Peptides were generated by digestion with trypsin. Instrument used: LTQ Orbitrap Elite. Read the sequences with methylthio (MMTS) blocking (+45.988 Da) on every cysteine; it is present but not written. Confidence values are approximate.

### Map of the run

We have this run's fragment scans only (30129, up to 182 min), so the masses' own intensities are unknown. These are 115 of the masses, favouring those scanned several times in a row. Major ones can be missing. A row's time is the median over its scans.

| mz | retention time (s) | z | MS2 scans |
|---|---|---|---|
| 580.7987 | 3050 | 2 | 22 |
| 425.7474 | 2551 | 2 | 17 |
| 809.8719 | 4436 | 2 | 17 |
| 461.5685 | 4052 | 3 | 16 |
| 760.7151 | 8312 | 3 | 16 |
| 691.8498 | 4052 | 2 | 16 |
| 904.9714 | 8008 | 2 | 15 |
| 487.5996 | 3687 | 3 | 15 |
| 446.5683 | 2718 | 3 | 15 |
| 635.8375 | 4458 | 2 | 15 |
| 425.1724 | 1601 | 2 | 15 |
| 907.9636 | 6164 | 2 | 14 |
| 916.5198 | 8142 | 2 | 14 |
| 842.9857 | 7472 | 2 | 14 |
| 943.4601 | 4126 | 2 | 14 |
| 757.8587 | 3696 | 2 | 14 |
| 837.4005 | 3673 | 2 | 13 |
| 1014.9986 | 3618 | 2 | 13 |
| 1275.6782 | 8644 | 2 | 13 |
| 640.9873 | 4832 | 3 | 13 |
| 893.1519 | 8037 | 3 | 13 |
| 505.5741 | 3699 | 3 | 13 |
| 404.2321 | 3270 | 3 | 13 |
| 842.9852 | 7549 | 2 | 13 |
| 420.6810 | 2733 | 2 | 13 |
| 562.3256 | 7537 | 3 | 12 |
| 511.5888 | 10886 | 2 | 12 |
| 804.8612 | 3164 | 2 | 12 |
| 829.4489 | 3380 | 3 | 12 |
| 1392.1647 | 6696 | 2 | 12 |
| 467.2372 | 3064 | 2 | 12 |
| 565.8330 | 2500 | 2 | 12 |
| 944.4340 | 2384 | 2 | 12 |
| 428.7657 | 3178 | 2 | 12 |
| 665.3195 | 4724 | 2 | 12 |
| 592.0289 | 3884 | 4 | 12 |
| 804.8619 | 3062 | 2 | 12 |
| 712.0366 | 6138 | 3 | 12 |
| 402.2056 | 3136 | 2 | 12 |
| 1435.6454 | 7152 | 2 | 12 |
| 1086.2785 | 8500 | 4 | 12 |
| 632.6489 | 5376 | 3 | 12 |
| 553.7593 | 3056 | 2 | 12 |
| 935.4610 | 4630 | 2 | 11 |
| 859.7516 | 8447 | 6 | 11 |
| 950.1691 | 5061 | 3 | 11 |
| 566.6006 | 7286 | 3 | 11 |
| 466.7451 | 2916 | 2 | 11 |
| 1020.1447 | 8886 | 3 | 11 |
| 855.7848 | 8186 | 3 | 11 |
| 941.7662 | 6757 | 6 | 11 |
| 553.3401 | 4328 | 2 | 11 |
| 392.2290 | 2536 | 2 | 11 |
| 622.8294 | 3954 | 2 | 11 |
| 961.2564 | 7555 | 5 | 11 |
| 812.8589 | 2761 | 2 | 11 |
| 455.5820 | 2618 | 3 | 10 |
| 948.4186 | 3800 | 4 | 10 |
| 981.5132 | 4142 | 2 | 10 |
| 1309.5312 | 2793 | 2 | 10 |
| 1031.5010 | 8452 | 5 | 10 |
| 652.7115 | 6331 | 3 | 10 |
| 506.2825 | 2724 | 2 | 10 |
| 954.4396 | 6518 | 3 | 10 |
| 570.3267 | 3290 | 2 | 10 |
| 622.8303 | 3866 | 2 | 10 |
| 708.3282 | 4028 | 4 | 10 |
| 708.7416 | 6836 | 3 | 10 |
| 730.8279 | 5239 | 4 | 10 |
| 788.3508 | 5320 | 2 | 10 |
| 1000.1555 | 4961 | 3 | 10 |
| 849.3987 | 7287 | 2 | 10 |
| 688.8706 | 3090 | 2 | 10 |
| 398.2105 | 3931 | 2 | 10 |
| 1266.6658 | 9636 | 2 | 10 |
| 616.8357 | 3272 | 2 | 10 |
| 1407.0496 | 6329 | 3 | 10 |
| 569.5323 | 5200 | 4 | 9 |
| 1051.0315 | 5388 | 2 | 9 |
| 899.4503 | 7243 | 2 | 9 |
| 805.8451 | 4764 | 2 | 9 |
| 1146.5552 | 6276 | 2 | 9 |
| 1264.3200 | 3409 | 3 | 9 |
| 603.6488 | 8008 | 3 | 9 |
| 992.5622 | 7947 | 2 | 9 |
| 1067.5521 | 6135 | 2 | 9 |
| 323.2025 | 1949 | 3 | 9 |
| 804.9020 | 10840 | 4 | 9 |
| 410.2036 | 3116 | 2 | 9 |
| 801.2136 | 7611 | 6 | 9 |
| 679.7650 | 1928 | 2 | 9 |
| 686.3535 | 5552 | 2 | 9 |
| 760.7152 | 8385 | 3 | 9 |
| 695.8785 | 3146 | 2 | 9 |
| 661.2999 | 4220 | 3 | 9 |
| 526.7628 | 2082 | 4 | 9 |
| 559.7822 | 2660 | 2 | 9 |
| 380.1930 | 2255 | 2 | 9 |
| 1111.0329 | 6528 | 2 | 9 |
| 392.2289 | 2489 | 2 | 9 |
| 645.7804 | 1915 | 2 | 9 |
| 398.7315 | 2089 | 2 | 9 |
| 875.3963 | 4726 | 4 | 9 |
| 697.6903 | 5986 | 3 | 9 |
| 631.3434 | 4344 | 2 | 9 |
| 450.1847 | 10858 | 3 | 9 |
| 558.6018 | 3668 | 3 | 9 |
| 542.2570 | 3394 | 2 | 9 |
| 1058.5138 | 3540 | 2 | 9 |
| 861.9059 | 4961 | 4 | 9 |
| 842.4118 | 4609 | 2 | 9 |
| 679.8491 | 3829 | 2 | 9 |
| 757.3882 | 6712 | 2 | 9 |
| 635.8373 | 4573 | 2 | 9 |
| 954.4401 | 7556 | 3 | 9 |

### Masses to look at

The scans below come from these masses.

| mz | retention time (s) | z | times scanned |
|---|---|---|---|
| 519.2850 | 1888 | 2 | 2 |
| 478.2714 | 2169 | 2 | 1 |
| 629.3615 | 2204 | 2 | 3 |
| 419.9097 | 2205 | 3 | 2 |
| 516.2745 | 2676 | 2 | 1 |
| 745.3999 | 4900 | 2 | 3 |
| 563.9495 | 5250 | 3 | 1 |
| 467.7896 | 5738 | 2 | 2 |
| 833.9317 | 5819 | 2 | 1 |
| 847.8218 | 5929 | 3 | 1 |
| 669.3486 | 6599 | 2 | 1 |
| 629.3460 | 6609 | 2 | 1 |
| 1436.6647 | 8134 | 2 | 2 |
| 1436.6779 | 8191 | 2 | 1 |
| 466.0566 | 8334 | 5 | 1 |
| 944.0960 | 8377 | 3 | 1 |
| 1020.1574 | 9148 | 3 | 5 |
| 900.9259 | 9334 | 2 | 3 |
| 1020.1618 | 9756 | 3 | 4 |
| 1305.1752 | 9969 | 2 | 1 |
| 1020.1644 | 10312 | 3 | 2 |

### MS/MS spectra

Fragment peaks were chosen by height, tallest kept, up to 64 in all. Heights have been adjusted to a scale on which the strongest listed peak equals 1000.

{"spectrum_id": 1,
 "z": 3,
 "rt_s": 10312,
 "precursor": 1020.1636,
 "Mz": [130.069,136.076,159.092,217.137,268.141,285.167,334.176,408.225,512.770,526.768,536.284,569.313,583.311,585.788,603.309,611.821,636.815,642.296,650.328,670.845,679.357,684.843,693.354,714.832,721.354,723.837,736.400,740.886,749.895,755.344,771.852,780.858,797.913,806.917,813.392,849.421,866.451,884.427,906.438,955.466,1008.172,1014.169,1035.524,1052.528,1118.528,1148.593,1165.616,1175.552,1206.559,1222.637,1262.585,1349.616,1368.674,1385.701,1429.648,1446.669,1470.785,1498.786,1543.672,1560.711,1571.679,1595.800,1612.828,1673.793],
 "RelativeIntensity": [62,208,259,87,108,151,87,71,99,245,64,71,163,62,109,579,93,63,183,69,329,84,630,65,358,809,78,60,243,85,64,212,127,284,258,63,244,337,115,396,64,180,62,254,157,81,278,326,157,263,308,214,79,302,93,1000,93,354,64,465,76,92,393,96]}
Peak assignments: imm. Y (136.076), imm. W (159.092), b2-NH3 (268.141), b2 (285.167), b9++ (526.768), b10++ (583.311), b11-NH3++ (603.309), b11++ (611.821), b8-NH3 (849.421), b8 (866.451), b9 (1052.528), b10-NH3 (1148.593), b10 (1165.616), b22++ (1206.559), b11 (1222.637)
Best hit: QRPGQGLEWIGMTHPNSGSTNYN(-nh3)QKFK
Match probability: 15%
Could also be: QRPGQGLEWIGMTHPNSGSTN(-nh3)YNQKFK - 10%; QRPGQGLEWIGMTHPN(-nh3)SGSTNYNQKFK - 5%; QRPGQGLEWIGMTHPNSGSTNYNQ(-nh3)KFK - 5%; another sequence or form - 65%

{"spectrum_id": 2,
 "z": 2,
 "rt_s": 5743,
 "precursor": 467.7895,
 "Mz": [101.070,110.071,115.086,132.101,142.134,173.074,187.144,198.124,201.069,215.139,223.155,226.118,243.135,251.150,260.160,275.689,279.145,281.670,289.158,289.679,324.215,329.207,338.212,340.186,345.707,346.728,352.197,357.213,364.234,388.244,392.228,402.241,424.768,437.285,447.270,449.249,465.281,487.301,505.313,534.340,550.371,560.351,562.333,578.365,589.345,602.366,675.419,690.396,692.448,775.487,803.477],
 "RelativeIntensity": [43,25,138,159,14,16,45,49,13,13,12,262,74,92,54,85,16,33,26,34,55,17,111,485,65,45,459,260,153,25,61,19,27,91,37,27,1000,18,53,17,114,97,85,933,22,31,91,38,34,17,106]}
Peak assignments: imm. Q (101.070), imm. H (110.071), y1 (132.101), a2 (187.144), internal PQ-CO (198.124), b2 (215.139), internal IH-CO (223.155), internal PQ (226.118), y2-NH3 (243.135), internal IH (251.150), y2 (260.160), b6-H2O++ (329.207), b6++ (338.212), y3-NH3 (340.186), b3 (352.197), y3 (357.213), internal IHL (364.234), b7++ (402.241), a4 (437.285), b4-H2O (447.270), b4 (465.281), a5 (550.371), b5-H2O (560.351), b5 (578.365), b6 (675.419), b7 (803.477)
Best hit: TIHLIPQL
Match probability: 99%

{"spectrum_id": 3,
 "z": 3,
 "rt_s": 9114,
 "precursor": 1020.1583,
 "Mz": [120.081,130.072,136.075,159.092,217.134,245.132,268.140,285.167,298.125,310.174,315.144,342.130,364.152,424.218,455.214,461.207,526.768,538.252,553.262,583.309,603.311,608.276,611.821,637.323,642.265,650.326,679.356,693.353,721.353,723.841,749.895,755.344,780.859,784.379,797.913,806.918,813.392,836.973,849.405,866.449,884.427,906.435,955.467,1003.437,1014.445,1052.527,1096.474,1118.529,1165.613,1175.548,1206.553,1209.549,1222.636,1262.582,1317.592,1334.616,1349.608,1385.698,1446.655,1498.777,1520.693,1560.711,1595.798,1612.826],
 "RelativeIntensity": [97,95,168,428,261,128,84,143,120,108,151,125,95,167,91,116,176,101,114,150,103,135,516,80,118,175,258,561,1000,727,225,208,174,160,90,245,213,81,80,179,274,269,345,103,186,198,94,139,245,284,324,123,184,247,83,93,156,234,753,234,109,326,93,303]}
Peak assignments: imm. F (120.081), imm. Y (136.075), imm. W (159.092), b2-NH3 (268.140), b2 (285.167), b9++ (526.768), b10++ (583.309), b11-NH3++ (603.311), b11++ (611.821), b8 (866.449), b16-H2O++ (884.427), b9 (1052.527), b10 (1165.613), b11 (1222.636)
Best hit: QRPGQGLEWIGMTHPN(-nh3)SGSTNYNQKFK
Match probability: 10%
Could also be: QRPGQGLEWIGMTHPNSGSTNYN(-nh3)QKFK - 10%; QRPGQGLEWIGMTHPNSGSTN(-nh3)YNQKFK - 10%; QRPGQGLEWIGMTHPNSGSTNYNQ(-nh3)KFK - 5%; another sequence or form - 65%

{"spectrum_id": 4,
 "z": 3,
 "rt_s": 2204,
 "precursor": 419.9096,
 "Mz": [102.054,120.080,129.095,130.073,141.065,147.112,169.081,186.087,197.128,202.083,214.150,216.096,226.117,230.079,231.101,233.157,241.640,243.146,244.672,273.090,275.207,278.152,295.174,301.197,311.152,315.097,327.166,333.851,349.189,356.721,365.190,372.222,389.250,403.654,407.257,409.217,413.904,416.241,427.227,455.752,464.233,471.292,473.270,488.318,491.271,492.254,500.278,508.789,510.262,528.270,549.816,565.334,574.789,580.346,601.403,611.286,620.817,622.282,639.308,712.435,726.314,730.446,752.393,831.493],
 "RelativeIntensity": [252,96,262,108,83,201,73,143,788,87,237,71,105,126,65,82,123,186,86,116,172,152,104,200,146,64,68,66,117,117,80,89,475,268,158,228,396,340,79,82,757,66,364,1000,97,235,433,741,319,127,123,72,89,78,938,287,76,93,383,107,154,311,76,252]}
Peak assignments: imm. E (102.054), y1 (147.112), internal AN (186.087), internal NT (216.096), internal NK (243.146), y2 (275.207), b3-H2O (295.174), y6-H2O++ (356.721), y3-NH3 (372.222), y3 (389.250), b4-H2O (409.217), parent-H2O+++ (413.904), b4 (427.227), y4-NH3 (471.292), y8++ (473.270), y4 (488.318), y9-NH3++ (500.278), y9++ (508.789), b5-H2O (510.262), y10++ (565.334), y5 (601.403), b6-H2O (639.308), y6-H2O (712.435), y6 (730.446), b7-H2O (752.393), y7 (831.493)
Best hit: QLANTEIVNKK
Match probability: 99%

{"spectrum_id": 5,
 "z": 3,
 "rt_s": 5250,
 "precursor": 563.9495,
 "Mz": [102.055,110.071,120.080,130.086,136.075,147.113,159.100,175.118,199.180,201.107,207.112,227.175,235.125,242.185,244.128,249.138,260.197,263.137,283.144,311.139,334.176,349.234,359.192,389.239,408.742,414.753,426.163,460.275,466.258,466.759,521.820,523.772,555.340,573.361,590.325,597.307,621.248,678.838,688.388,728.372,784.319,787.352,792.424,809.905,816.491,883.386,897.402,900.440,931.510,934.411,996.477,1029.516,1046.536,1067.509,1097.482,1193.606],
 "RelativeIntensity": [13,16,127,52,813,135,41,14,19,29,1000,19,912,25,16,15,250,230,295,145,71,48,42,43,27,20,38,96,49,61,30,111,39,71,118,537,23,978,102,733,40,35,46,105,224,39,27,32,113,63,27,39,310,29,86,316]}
Peak assignments: imm. E (102.055), imm. F (120.080), y1-NH3 (130.086), imm. Y (136.075), y1 (147.113), a2 (207.112), y2-H2O (242.185), internal DK (244.128), y2 (260.197), internal YV (263.137), internal YF-CO (283.144), internal YF (311.139), b3 (334.176), y3 (389.239), y7++ (408.742), internal YFD (426.163), y4 (460.275), y8++ (466.258), y9++ (523.772), y5 (573.361), y10++ (597.307), y11++ (678.838), y6 (688.388), y12++ (728.372), y13++ (809.905), y7 (816.491), y8 (931.510), y9-NH3 (1029.516), y9 (1046.536), y10 (1193.606)
Best hit: AYVYFDDKDIAELK
Match probability: 99%

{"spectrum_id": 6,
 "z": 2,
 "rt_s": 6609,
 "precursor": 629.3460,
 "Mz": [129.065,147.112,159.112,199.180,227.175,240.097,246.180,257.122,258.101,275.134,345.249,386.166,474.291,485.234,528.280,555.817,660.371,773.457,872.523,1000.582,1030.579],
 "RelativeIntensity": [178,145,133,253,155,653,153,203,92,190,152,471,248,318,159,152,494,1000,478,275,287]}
Peak assignments: y1 (147.112), b2-H2O (240.097), y2 (246.180), internal QQ (257.122), y3 (345.249), b3 (386.166), y4 (474.291), b4 (485.234), internal VLWE (528.280), y9-H2O++ (555.817), y5 (660.371), y6 (773.457), y7 (872.523), y8 (1000.582)
Best hit: (ac)-SQQVLWEVVK
Match probability: 99%

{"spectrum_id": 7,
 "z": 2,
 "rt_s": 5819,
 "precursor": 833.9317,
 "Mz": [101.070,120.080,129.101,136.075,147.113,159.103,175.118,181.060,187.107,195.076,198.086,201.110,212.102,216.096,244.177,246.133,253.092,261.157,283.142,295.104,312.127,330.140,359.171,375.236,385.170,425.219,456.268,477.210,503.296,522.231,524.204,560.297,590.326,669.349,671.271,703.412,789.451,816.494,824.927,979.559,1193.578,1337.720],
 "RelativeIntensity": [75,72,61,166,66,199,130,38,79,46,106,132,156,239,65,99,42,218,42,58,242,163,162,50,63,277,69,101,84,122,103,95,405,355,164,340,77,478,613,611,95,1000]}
Peak assignments: a1 (101.070), imm. F (120.080), imm. Y (136.075), y1 (175.118), b2-H2O (198.086), internal NP (212.102), b2 (216.096), b3-H2O (312.127), b3 (330.140), internal PNF (359.171), y3 (375.236), y4 (503.296), internal PNFY (522.231), b5-NH3 (524.204), y5 (590.326), b6-NH3 (671.271), y6 (703.412), y7 (816.494), parent-H2O++ (824.927), y8 (979.559), y11 (1337.720)
Best hit: QSNPNFYLISQVTR
Match probability: 99%

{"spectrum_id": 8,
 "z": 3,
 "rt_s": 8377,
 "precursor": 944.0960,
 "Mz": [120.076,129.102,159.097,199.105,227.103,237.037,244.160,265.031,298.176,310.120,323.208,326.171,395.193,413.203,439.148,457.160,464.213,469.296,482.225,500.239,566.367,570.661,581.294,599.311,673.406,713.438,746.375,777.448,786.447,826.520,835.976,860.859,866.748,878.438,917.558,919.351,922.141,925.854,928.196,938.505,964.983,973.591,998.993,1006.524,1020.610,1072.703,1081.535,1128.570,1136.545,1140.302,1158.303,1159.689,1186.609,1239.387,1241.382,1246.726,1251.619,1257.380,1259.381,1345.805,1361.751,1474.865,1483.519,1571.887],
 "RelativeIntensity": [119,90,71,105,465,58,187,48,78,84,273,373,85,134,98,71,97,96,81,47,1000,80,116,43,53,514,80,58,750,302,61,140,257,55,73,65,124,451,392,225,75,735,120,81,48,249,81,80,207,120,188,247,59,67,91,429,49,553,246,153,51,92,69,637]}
Peak assignments: no ion series assigned
Best hit: unidentified

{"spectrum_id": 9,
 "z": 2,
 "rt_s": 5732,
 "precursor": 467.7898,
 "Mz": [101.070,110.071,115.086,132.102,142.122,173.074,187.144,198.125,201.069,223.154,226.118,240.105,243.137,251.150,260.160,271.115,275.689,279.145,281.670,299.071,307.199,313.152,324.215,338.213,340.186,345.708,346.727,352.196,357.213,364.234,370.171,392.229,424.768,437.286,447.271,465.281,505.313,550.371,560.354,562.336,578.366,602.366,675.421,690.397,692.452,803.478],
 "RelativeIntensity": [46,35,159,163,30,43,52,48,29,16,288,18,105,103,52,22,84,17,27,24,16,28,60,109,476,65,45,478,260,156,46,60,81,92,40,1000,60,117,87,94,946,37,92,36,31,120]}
The same precursor as scan 2 and at about the same time. The peaks in common include that scan's b4, b5, b6, b6++, b7, y1, y2 and y3.
Peak assignments: imm. Q (101.070), imm. H (110.071), y1 (132.102), a2 (187.144), internal PQ-CO (198.125), internal IH-CO (223.154), internal PQ (226.118), y2-NH3 (243.137), internal IH (251.150), y2 (260.160), b6++ (338.213), y3-NH3 (340.186), b3 (352.196), y3 (357.213), internal IHL (364.234), a4 (437.286), b4-H2O (447.271), b4 (465.281), a5 (550.371), b5-H2O (560.354), b5 (578.366), b6 (675.421), b7 (803.478)
Best hit: TIHLIPQL
Match probability: 98%

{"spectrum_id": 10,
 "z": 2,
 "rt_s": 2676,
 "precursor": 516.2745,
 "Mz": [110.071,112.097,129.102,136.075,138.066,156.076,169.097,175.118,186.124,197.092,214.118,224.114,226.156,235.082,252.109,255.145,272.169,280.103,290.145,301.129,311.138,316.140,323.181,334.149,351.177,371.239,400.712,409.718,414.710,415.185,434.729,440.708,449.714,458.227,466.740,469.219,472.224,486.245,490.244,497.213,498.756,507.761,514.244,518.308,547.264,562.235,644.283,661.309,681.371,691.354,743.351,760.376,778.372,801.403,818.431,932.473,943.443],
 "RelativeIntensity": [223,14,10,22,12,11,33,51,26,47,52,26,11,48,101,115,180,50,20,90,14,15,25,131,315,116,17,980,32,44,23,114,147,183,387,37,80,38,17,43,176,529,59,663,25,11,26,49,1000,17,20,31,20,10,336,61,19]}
Peak assignments: imm. H (110.071), imm. Y (136.075), y1 (175.118), a2 (186.124), b2-NH3 (197.092), b2 (214.118), internal NH-CO (224.114), internal NH (252.109), y2-NH3 (255.145), y2 (272.169), internal HY (301.129), internal YF (311.138), a3 (323.181), b3-NH3 (334.149), b3 (351.177), y3 (371.239), y6++ (409.718), y7-NH3++ (458.227), y7++ (466.740), a4 (486.245), b4-NH3 (497.213), parent-NH3++ (507.761), b4 (514.244), y4 (518.308), internal HYFV (547.264), internal NHYF (562.235), b5-NH3 (644.283), b5 (661.309), y5 (681.371), b6-NH3 (743.351), b6 (760.376), y6-NH3 (801.403), y6 (818.431), y7 (932.473)
Best hit: VNHYFVPR
Match probability: 99%

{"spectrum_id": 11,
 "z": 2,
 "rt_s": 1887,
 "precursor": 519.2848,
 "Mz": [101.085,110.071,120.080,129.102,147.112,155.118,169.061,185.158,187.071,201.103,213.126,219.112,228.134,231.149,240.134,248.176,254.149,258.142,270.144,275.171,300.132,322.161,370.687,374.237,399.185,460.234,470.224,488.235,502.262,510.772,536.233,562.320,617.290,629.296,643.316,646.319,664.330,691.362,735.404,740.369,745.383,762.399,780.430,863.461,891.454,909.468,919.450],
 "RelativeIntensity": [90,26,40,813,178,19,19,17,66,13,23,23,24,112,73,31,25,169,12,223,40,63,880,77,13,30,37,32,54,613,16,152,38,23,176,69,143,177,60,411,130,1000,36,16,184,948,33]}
Peak assignments: imm. F (120.080), y1-H2O (129.102), y1 (147.112), internal FA (219.112), internal VQ (228.134), a2 (248.176), y2-NH3 (258.142), y2 (275.171), y3 (374.237), parent-NH3++ (510.772), y5 (562.320), b6-H2O (646.319), b6 (664.330), y6 (691.362), b7-H2O (745.383), y7 (762.399), a8 (863.461), b8 (891.454), y8 (909.468)
Best hit: KFAESTVQK
Match probability: 99%

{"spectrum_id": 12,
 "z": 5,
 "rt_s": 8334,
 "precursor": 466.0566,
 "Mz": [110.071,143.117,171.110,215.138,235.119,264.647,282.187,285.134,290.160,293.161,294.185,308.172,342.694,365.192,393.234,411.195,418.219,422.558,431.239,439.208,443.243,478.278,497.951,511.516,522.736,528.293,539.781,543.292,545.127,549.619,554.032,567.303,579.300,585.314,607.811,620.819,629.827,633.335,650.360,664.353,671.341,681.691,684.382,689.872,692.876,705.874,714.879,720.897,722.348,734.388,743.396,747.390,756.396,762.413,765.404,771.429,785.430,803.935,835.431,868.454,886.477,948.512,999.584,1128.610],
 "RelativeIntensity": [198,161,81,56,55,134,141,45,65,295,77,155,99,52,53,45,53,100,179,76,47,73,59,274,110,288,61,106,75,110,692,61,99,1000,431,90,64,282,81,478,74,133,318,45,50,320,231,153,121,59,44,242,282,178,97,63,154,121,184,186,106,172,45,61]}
Peak assignments: imm. H (110.071), a2 (143.117), b2 (171.110), internal IT (215.138), internal PH (235.119), y4++ (264.647), internal HF (285.134), y5++ (293.161), y2 (294.185), internal GIH (308.172), y6++ (342.694), internal GIHG (365.192), b8++ (418.219), y11+++ (422.558), y3 (431.239), internal GPHF (439.208), b12+++ (443.243), b5 (478.278), y13+++ (497.951), y4 (528.293), y15+++ (579.300), y5 (585.314), y11++ (633.335), b12++ (664.353), y18+++ (681.691), y6 (684.382), y12++ (689.872), b13++ (720.897), b14-H2O++ (762.413), b14++ (771.429), y7 (785.430), y14++ (803.935), b8 (835.431), y15++ (868.454), y8 (886.477), b9 (948.512), y10 (1128.610)
Best hit: LGIHGIEDLIHEITTVGPHFK
Match probability: 99%

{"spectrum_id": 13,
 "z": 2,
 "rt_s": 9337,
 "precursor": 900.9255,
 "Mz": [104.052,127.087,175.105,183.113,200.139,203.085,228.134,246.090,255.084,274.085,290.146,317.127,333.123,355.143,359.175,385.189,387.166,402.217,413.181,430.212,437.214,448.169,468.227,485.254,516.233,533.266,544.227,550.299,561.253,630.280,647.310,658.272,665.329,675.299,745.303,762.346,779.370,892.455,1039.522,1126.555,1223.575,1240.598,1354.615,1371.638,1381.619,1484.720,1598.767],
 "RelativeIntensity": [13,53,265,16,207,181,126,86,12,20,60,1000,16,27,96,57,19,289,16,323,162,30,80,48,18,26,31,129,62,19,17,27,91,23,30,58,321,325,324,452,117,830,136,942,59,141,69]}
Peak assignments: imm. M (104.052), internal NI-CO (200.139), b2 (203.085), internal NI (228.134), internal MN (246.090), y2 (290.146), b3 (317.127), internal MNS (333.123), internal MNI (359.175), a4 (402.217), b4 (430.212), y3 (437.214), b5-NH3 (544.227), y4 (550.299), b5 (561.253), y5-H2O (647.310), b6-NH3 (658.272), y5 (665.329), b6 (675.299), b7-NH3 (745.303), y6-NH3 (762.346), y6 (779.370), y7 (892.455), y8 (1039.522), y9 (1126.555), y10-NH3 (1223.575), y10 (1240.598), y11-NH3 (1354.615), y11 (1371.638), y12 (1484.720), y13 (1598.767)
Best hit: AMNIMNSFINDIFDR
Match probability: 99%

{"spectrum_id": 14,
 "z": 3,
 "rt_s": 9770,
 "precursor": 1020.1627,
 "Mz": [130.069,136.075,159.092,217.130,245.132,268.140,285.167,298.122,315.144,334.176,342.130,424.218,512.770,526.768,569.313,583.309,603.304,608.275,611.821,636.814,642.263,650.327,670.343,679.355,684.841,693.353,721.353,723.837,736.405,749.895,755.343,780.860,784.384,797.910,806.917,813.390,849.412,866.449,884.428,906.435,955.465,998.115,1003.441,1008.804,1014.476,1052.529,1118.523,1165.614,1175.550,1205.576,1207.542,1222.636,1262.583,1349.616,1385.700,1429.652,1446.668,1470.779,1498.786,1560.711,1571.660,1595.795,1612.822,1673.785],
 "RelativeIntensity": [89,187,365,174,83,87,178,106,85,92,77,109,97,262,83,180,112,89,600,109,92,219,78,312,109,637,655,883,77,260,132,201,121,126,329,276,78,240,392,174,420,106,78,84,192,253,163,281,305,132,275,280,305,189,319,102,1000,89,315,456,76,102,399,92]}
Peak assignments: imm. Y (136.075), imm. W (159.092), b2-NH3 (268.140), b2 (285.167), b9++ (526.768), b10++ (583.309), b11-NH3++ (603.304), b11++ (611.821), b8 (866.449), parent-NH3+++ (1014.476), b9 (1052.529), b10 (1165.614), b11 (1222.636)
Best hit: QRPGQGLEWIGMTHPNSGSTN(-nh3)YNQKFK
Match probability: 10%
Could also be: QRPGQGLEWIGMTHPNSGSTNYN(-nh3)QKFK - 10%; QRPGQGLEWIGMTHPN(-nh3)SGSTNYNQKFK - 10%; QRPGQGLEWIGMTHPNSGSTNYNQ(-nh3)KFK - 5%; another sequence or form - 65%

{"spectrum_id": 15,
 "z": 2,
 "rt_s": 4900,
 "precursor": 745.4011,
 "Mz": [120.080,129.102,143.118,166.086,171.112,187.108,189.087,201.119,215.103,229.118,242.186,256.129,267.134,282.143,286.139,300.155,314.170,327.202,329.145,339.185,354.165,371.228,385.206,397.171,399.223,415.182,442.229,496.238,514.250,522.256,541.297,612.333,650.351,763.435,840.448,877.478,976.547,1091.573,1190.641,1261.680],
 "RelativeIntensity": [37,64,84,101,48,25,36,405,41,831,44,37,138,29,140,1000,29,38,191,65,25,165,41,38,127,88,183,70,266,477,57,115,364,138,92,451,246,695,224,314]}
Peak assignments: imm. F (120.080), internal AV-CO (143.118), y1 (166.086), internal AV (171.112), internal VD-CO (187.108), internal ST (189.087), internal VD (215.103), b2 (229.118), internal LK (242.186), internal PAS (256.129), y2 (267.134), b3-H2O (282.143), internal AVD (286.139), b3 (300.155), internal VDV (314.170), internal VNL (327.202), internal DVN (329.145), y3 (354.165), a4 (371.228), internal AVDV (385.206), b4 (399.223), internal EAVD (415.182), internal DVNL (442.229), b5-H2O (496.238), b5 (514.250), y5 (522.256), b12++ (612.333), y6 (650.351), y7 (763.435), b8 (840.448), y8 (877.478), y9 (976.547), y10 (1091.573), y11 (1190.641), y12 (1261.680)
Best hit: VEAVDVNLKPASTF
Match probability: 99%

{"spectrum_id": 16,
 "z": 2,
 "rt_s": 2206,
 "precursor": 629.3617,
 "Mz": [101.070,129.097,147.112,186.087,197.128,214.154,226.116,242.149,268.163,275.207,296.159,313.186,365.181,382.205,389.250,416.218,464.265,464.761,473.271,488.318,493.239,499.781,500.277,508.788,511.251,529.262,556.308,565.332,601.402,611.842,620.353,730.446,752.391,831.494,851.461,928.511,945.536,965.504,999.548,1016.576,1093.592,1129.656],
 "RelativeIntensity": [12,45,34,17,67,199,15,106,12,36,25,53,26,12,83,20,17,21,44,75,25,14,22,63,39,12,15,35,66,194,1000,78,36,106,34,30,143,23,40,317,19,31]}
Same neutral mass as scan 4, at another charge and at about the same time. Shared peaks include that scan's y3, y4, y5, y6, y7, y8++, y9++ and y10++.
Peak assignments: a1 (101.070), y1 (147.112), internal AN (186.087), a2 (214.154), b2 (242.149), y2 (275.207), b3-NH3 (296.159), b3 (313.186), y3 (389.250), y8-H2O++ (464.265), y8-NH3++ (464.761), y8++ (473.271), y4 (488.318), y9-H2O++ (499.781), y9-NH3++ (500.277), y9++ (508.788), b5-NH3 (511.251), b10++ (556.308), y10++ (565.332), y5 (601.402), parent-H2O++ (620.353), y6 (730.446), b7-H2O (752.391), y7 (831.494), b8-H2O (851.461), y8-NH3 (928.511), y8 (945.536), b9-H2O (965.504), y9-NH3 (999.548), y9 (1016.576), b10-H2O (1093.592), y10 (1129.656)
Best hit: QLANTEIVNKK
Match probability: 99%

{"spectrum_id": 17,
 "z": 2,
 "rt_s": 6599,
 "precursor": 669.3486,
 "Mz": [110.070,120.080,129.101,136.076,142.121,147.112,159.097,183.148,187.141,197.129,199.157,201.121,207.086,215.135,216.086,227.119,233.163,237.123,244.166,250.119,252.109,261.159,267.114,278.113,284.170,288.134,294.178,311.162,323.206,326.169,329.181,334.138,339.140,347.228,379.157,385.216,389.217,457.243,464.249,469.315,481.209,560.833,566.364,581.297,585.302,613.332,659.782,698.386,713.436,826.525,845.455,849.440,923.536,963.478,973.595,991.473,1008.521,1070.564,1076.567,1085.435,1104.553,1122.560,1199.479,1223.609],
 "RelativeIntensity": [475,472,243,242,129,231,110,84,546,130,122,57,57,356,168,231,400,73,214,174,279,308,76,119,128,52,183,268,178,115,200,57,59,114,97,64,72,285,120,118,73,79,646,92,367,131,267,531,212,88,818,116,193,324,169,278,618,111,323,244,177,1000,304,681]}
Peak assignments: imm. F (120.080), y1-H2O (129.101), imm. Y (136.076), y1 (147.112), a2 (187.141), b2-H2O (197.129), internal FI-CO (233.163), internal NY-CO (250.119), internal FI (261.159), internal NY (278.113), y2 (294.178), b3 (329.181), internal FIQ (389.217), y3 (457.243), y4 (585.302), y5 (698.386), y6 (845.455), y7 (1008.521), y8 (1122.560), y9 (1223.609)
Best hit: ITNYFIQYFK isolated at M+1
Match probability: 90%

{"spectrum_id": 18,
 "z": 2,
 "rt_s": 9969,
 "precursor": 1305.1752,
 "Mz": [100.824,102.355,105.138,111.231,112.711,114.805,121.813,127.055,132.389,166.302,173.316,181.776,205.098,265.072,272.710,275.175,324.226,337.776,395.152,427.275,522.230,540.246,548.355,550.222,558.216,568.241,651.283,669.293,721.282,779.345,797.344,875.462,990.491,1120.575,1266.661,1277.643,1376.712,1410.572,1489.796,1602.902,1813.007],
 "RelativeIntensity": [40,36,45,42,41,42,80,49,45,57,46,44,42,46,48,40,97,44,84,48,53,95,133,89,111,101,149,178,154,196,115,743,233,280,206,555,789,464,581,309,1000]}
Peak assignments: b2 (205.098), internal PLL (324.226), a5 (540.246), y4 (548.355), b5-H2O (550.222), b5 (568.241), b6-H2O (651.283), b6 (669.293), b7-H2O (779.345), b7 (797.344), y7 (875.462), y8 (990.491), b10 (1120.575), y11 (1277.643), y12 (1376.712), y13 (1489.796), y14 (1602.902), y16 (1813.007)
Best hit: GFESFTQPLLIVTSVDPDDLFLR
Match probability: 99%

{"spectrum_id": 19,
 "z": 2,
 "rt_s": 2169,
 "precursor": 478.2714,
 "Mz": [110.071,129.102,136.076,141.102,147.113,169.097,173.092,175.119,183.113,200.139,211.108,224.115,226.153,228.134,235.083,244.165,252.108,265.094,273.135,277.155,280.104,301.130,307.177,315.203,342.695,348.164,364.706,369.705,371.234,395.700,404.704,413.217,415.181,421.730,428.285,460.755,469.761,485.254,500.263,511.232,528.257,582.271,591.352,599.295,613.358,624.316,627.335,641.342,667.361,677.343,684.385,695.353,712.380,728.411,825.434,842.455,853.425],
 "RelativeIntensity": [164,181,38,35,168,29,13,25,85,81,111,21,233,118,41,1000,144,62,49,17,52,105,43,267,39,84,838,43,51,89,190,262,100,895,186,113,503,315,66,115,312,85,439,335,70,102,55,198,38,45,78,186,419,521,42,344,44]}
Peak assignments: imm. H (110.071), y1-H2O (129.102), imm. Y (136.076), internal AP-CO (141.102), y1 (147.113), internal AP (169.097), a2 (200.139), b2-NH3 (211.108), internal NH-CO (224.115), b2 (228.134), y2 (244.165), internal NH (252.108), internal HY-CO (273.135), internal YL (277.155), internal HY (301.130), y3 (315.203), b3-NH3 (348.164), y6++ (364.706), y7-NH3++ (413.217), y7++ (421.730), y4 (428.285), parent-NH3++ (469.761), internal HYLA (485.254), a4 (500.263), b4-NH3 (511.232), b4 (528.257), y5 (591.352), b5-NH3 (624.316), b5 (641.342), a6 (684.385), b6-NH3 (695.353), b6 (712.380), y6 (728.411), y7-NH3 (825.434), y7 (842.455)
Best hit: INHYLAPK
Match probability: 99%

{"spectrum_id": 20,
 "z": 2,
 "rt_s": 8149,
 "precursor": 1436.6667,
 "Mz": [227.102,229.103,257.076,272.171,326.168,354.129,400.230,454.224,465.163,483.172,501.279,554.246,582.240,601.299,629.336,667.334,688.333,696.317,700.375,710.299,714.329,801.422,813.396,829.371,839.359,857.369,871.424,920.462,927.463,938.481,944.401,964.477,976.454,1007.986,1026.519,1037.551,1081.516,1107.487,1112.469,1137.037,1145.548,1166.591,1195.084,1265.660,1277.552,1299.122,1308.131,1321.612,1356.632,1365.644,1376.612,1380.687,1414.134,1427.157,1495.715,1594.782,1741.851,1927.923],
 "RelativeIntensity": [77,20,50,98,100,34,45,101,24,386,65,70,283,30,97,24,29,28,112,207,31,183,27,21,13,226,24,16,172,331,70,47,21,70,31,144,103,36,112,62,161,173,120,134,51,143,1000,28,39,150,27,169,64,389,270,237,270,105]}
Peak assignments: y2 (272.171), y3 (400.230), b5 (501.279), b6 (629.336), b13 (1376.612), parent-H2O++ (1427.157), y13 (1495.715)
Best hit: MAIKGQLATCPDTGQHQGQIPCTQPR isolated at M+1
Match probability: 40%
Could also be: another sequence or form - 60%

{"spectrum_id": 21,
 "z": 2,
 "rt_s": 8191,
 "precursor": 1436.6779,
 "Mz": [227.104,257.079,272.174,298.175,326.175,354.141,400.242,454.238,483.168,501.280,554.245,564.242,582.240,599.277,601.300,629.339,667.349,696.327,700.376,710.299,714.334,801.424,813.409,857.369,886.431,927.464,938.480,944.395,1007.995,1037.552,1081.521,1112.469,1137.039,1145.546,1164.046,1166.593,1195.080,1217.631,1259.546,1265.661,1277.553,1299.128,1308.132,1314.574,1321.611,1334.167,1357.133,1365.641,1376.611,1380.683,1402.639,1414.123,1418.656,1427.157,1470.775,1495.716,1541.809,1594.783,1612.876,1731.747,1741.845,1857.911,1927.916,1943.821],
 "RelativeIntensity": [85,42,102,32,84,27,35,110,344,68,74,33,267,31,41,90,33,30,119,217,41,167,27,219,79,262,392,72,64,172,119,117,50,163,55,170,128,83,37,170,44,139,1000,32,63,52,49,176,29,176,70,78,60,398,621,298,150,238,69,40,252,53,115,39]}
Peak assignments: y13-H2O++ (857.369), b12 (1376.611), y10 (1380.683), parent-H2O++ (1427.157), y11 (1495.716), y13 (1731.747)
Best hit: MLPHSVFSQLSCDTLFYVFYYHK isolated at M+1
Match probability: 15%
Could also be: MAIKGQLATCPDTGQHQGQIPCTQPR isolated at M+1 - 15%; another sequence or form - 70%

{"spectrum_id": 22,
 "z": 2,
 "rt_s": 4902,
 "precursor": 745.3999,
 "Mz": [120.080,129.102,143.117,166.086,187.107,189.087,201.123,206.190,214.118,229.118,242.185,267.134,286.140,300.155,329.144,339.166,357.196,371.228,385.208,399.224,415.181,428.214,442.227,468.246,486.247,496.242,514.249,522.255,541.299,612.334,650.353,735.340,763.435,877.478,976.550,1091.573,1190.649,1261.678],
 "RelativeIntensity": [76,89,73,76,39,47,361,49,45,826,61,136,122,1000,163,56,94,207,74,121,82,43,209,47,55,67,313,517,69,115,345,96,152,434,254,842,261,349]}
The same precursor as scan 15 and at about the same time. The peaks in common include scan 15's y5, y6, y7, y8, y9, y10, y11 and y12.
Peak assignments: imm. F (120.080), y1 (166.086), internal ST (189.087), a2 (201.123), internal VN (214.118), b2 (229.118), internal LK (242.185), y2 (267.134), internal AVD (286.140), b3 (300.155), internal DVN (329.144), a4 (371.228), internal AVDV (385.208), b4 (399.224), internal EAVD (415.181), internal VDVN (428.214), internal DVNL (442.227), b5-H2O (496.242), b5 (514.249), y5 (522.255), b12++ (612.334), y6 (650.353), y7 (763.435), y8 (877.478), y9 (976.550), y10 (1091.573), y11 (1190.649), y12 (1261.678)
Best hit: VEAVDVNLKPASTF
Match probability: 99%

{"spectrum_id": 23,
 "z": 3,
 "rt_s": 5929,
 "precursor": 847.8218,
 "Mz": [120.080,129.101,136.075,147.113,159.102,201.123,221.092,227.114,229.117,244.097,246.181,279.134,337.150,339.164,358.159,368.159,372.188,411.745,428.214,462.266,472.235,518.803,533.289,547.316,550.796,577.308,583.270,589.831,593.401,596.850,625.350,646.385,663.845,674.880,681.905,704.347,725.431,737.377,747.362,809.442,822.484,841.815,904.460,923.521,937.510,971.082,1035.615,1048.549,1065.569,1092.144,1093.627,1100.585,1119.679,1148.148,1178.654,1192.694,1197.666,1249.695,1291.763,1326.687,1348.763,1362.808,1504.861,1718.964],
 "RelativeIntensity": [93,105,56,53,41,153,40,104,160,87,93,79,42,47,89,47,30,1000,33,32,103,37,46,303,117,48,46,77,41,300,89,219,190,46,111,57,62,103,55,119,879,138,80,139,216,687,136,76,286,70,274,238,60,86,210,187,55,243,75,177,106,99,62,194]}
Peak assignments: y1-H2O (129.101), y1 (147.113), a2 (201.123), b2 (229.117), y2 (246.181), b3 (358.159), internal ENK (372.188), y7++ (411.745), internal ALQD (428.214), b8++ (462.266), b9++ (518.803), y9++ (533.289), b10++ (547.316), internal PPRPE (577.308), b5-NH3 (583.270), y10++ (589.831), internal PIIIGV (593.401), b11++ (596.850), y11++ (625.350), b12++ (646.385), y12++ (674.880), b13++ (681.905), y6 (725.431), y7 (822.484), parent-NH3+++ (841.815), b8 (923.521), y8 (937.510), y18++ (971.082), y9-NH3 (1048.549), y9 (1065.569), y20++ (1092.144), b10 (1093.627), b21++ (1148.148), y10 (1178.654), b11 (1192.694), b22++ (1197.666), y11 (1249.695), b12 (1291.763), y12 (1348.763), b13 (1362.808), y14 (1504.861), b16 (1718.964)
Best hit: DIENKPIIIGVVALQDPPRPEVK isolated at M+1
Match probability: 75%
Could also be: DLENKPIIIGVVALQDPPRPEVK isolated at M+1 - 25%

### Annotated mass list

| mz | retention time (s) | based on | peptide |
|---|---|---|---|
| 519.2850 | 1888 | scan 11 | KFAESTVQK |
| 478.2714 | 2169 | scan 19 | INHYLAPK |
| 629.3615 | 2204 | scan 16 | QLANTEIVNKK |
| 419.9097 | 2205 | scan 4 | QLANTEIVNKK |
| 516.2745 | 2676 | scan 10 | VNHYFVPR |
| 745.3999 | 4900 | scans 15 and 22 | VEAVDVNLKPASTF |
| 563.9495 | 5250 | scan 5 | AYVYFDDKDIAELK |
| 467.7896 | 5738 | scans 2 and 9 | TIHLIPQL |
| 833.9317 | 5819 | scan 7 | QSNPNFYLISQVTR |
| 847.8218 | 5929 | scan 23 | DIENKPIIIGVVALQDPPRPEVK isolated at M+1 (I or L uncertain) |
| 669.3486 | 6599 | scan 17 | ITNYFIQYFK isolated at M+1 |
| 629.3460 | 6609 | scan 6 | (ac)-SQQVLWEVVK |
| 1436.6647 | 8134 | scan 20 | MAIKGQLATCPDTGQHQGQIPCTQPR isolated at M+1 (only a guess) |
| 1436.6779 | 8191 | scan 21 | MLPHSVFSQLSCDTLFYVFYYHK isolated at M+1 (only a guess) |
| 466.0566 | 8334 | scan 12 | LGIHGIEDLIHEITTVGPHFK |
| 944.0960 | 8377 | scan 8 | unknown |
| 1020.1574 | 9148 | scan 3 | QRPGQGLEWIGMTHPN(-nh3)SGSTNYNQKFK (only a guess) |
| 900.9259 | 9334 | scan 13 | AMNIMNSFINDIFDR |
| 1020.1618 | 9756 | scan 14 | QRPGQGLEWIGMTHPNSGSTN(-nh3)YNQKFK (only a guess) |
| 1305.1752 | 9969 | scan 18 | GFESFTQPLLIVTSVDPDDLFLR |
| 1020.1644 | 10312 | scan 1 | QRPGQGLEWIGMTHPNSGSTNYN(-nh3)QKFK (only a guess) |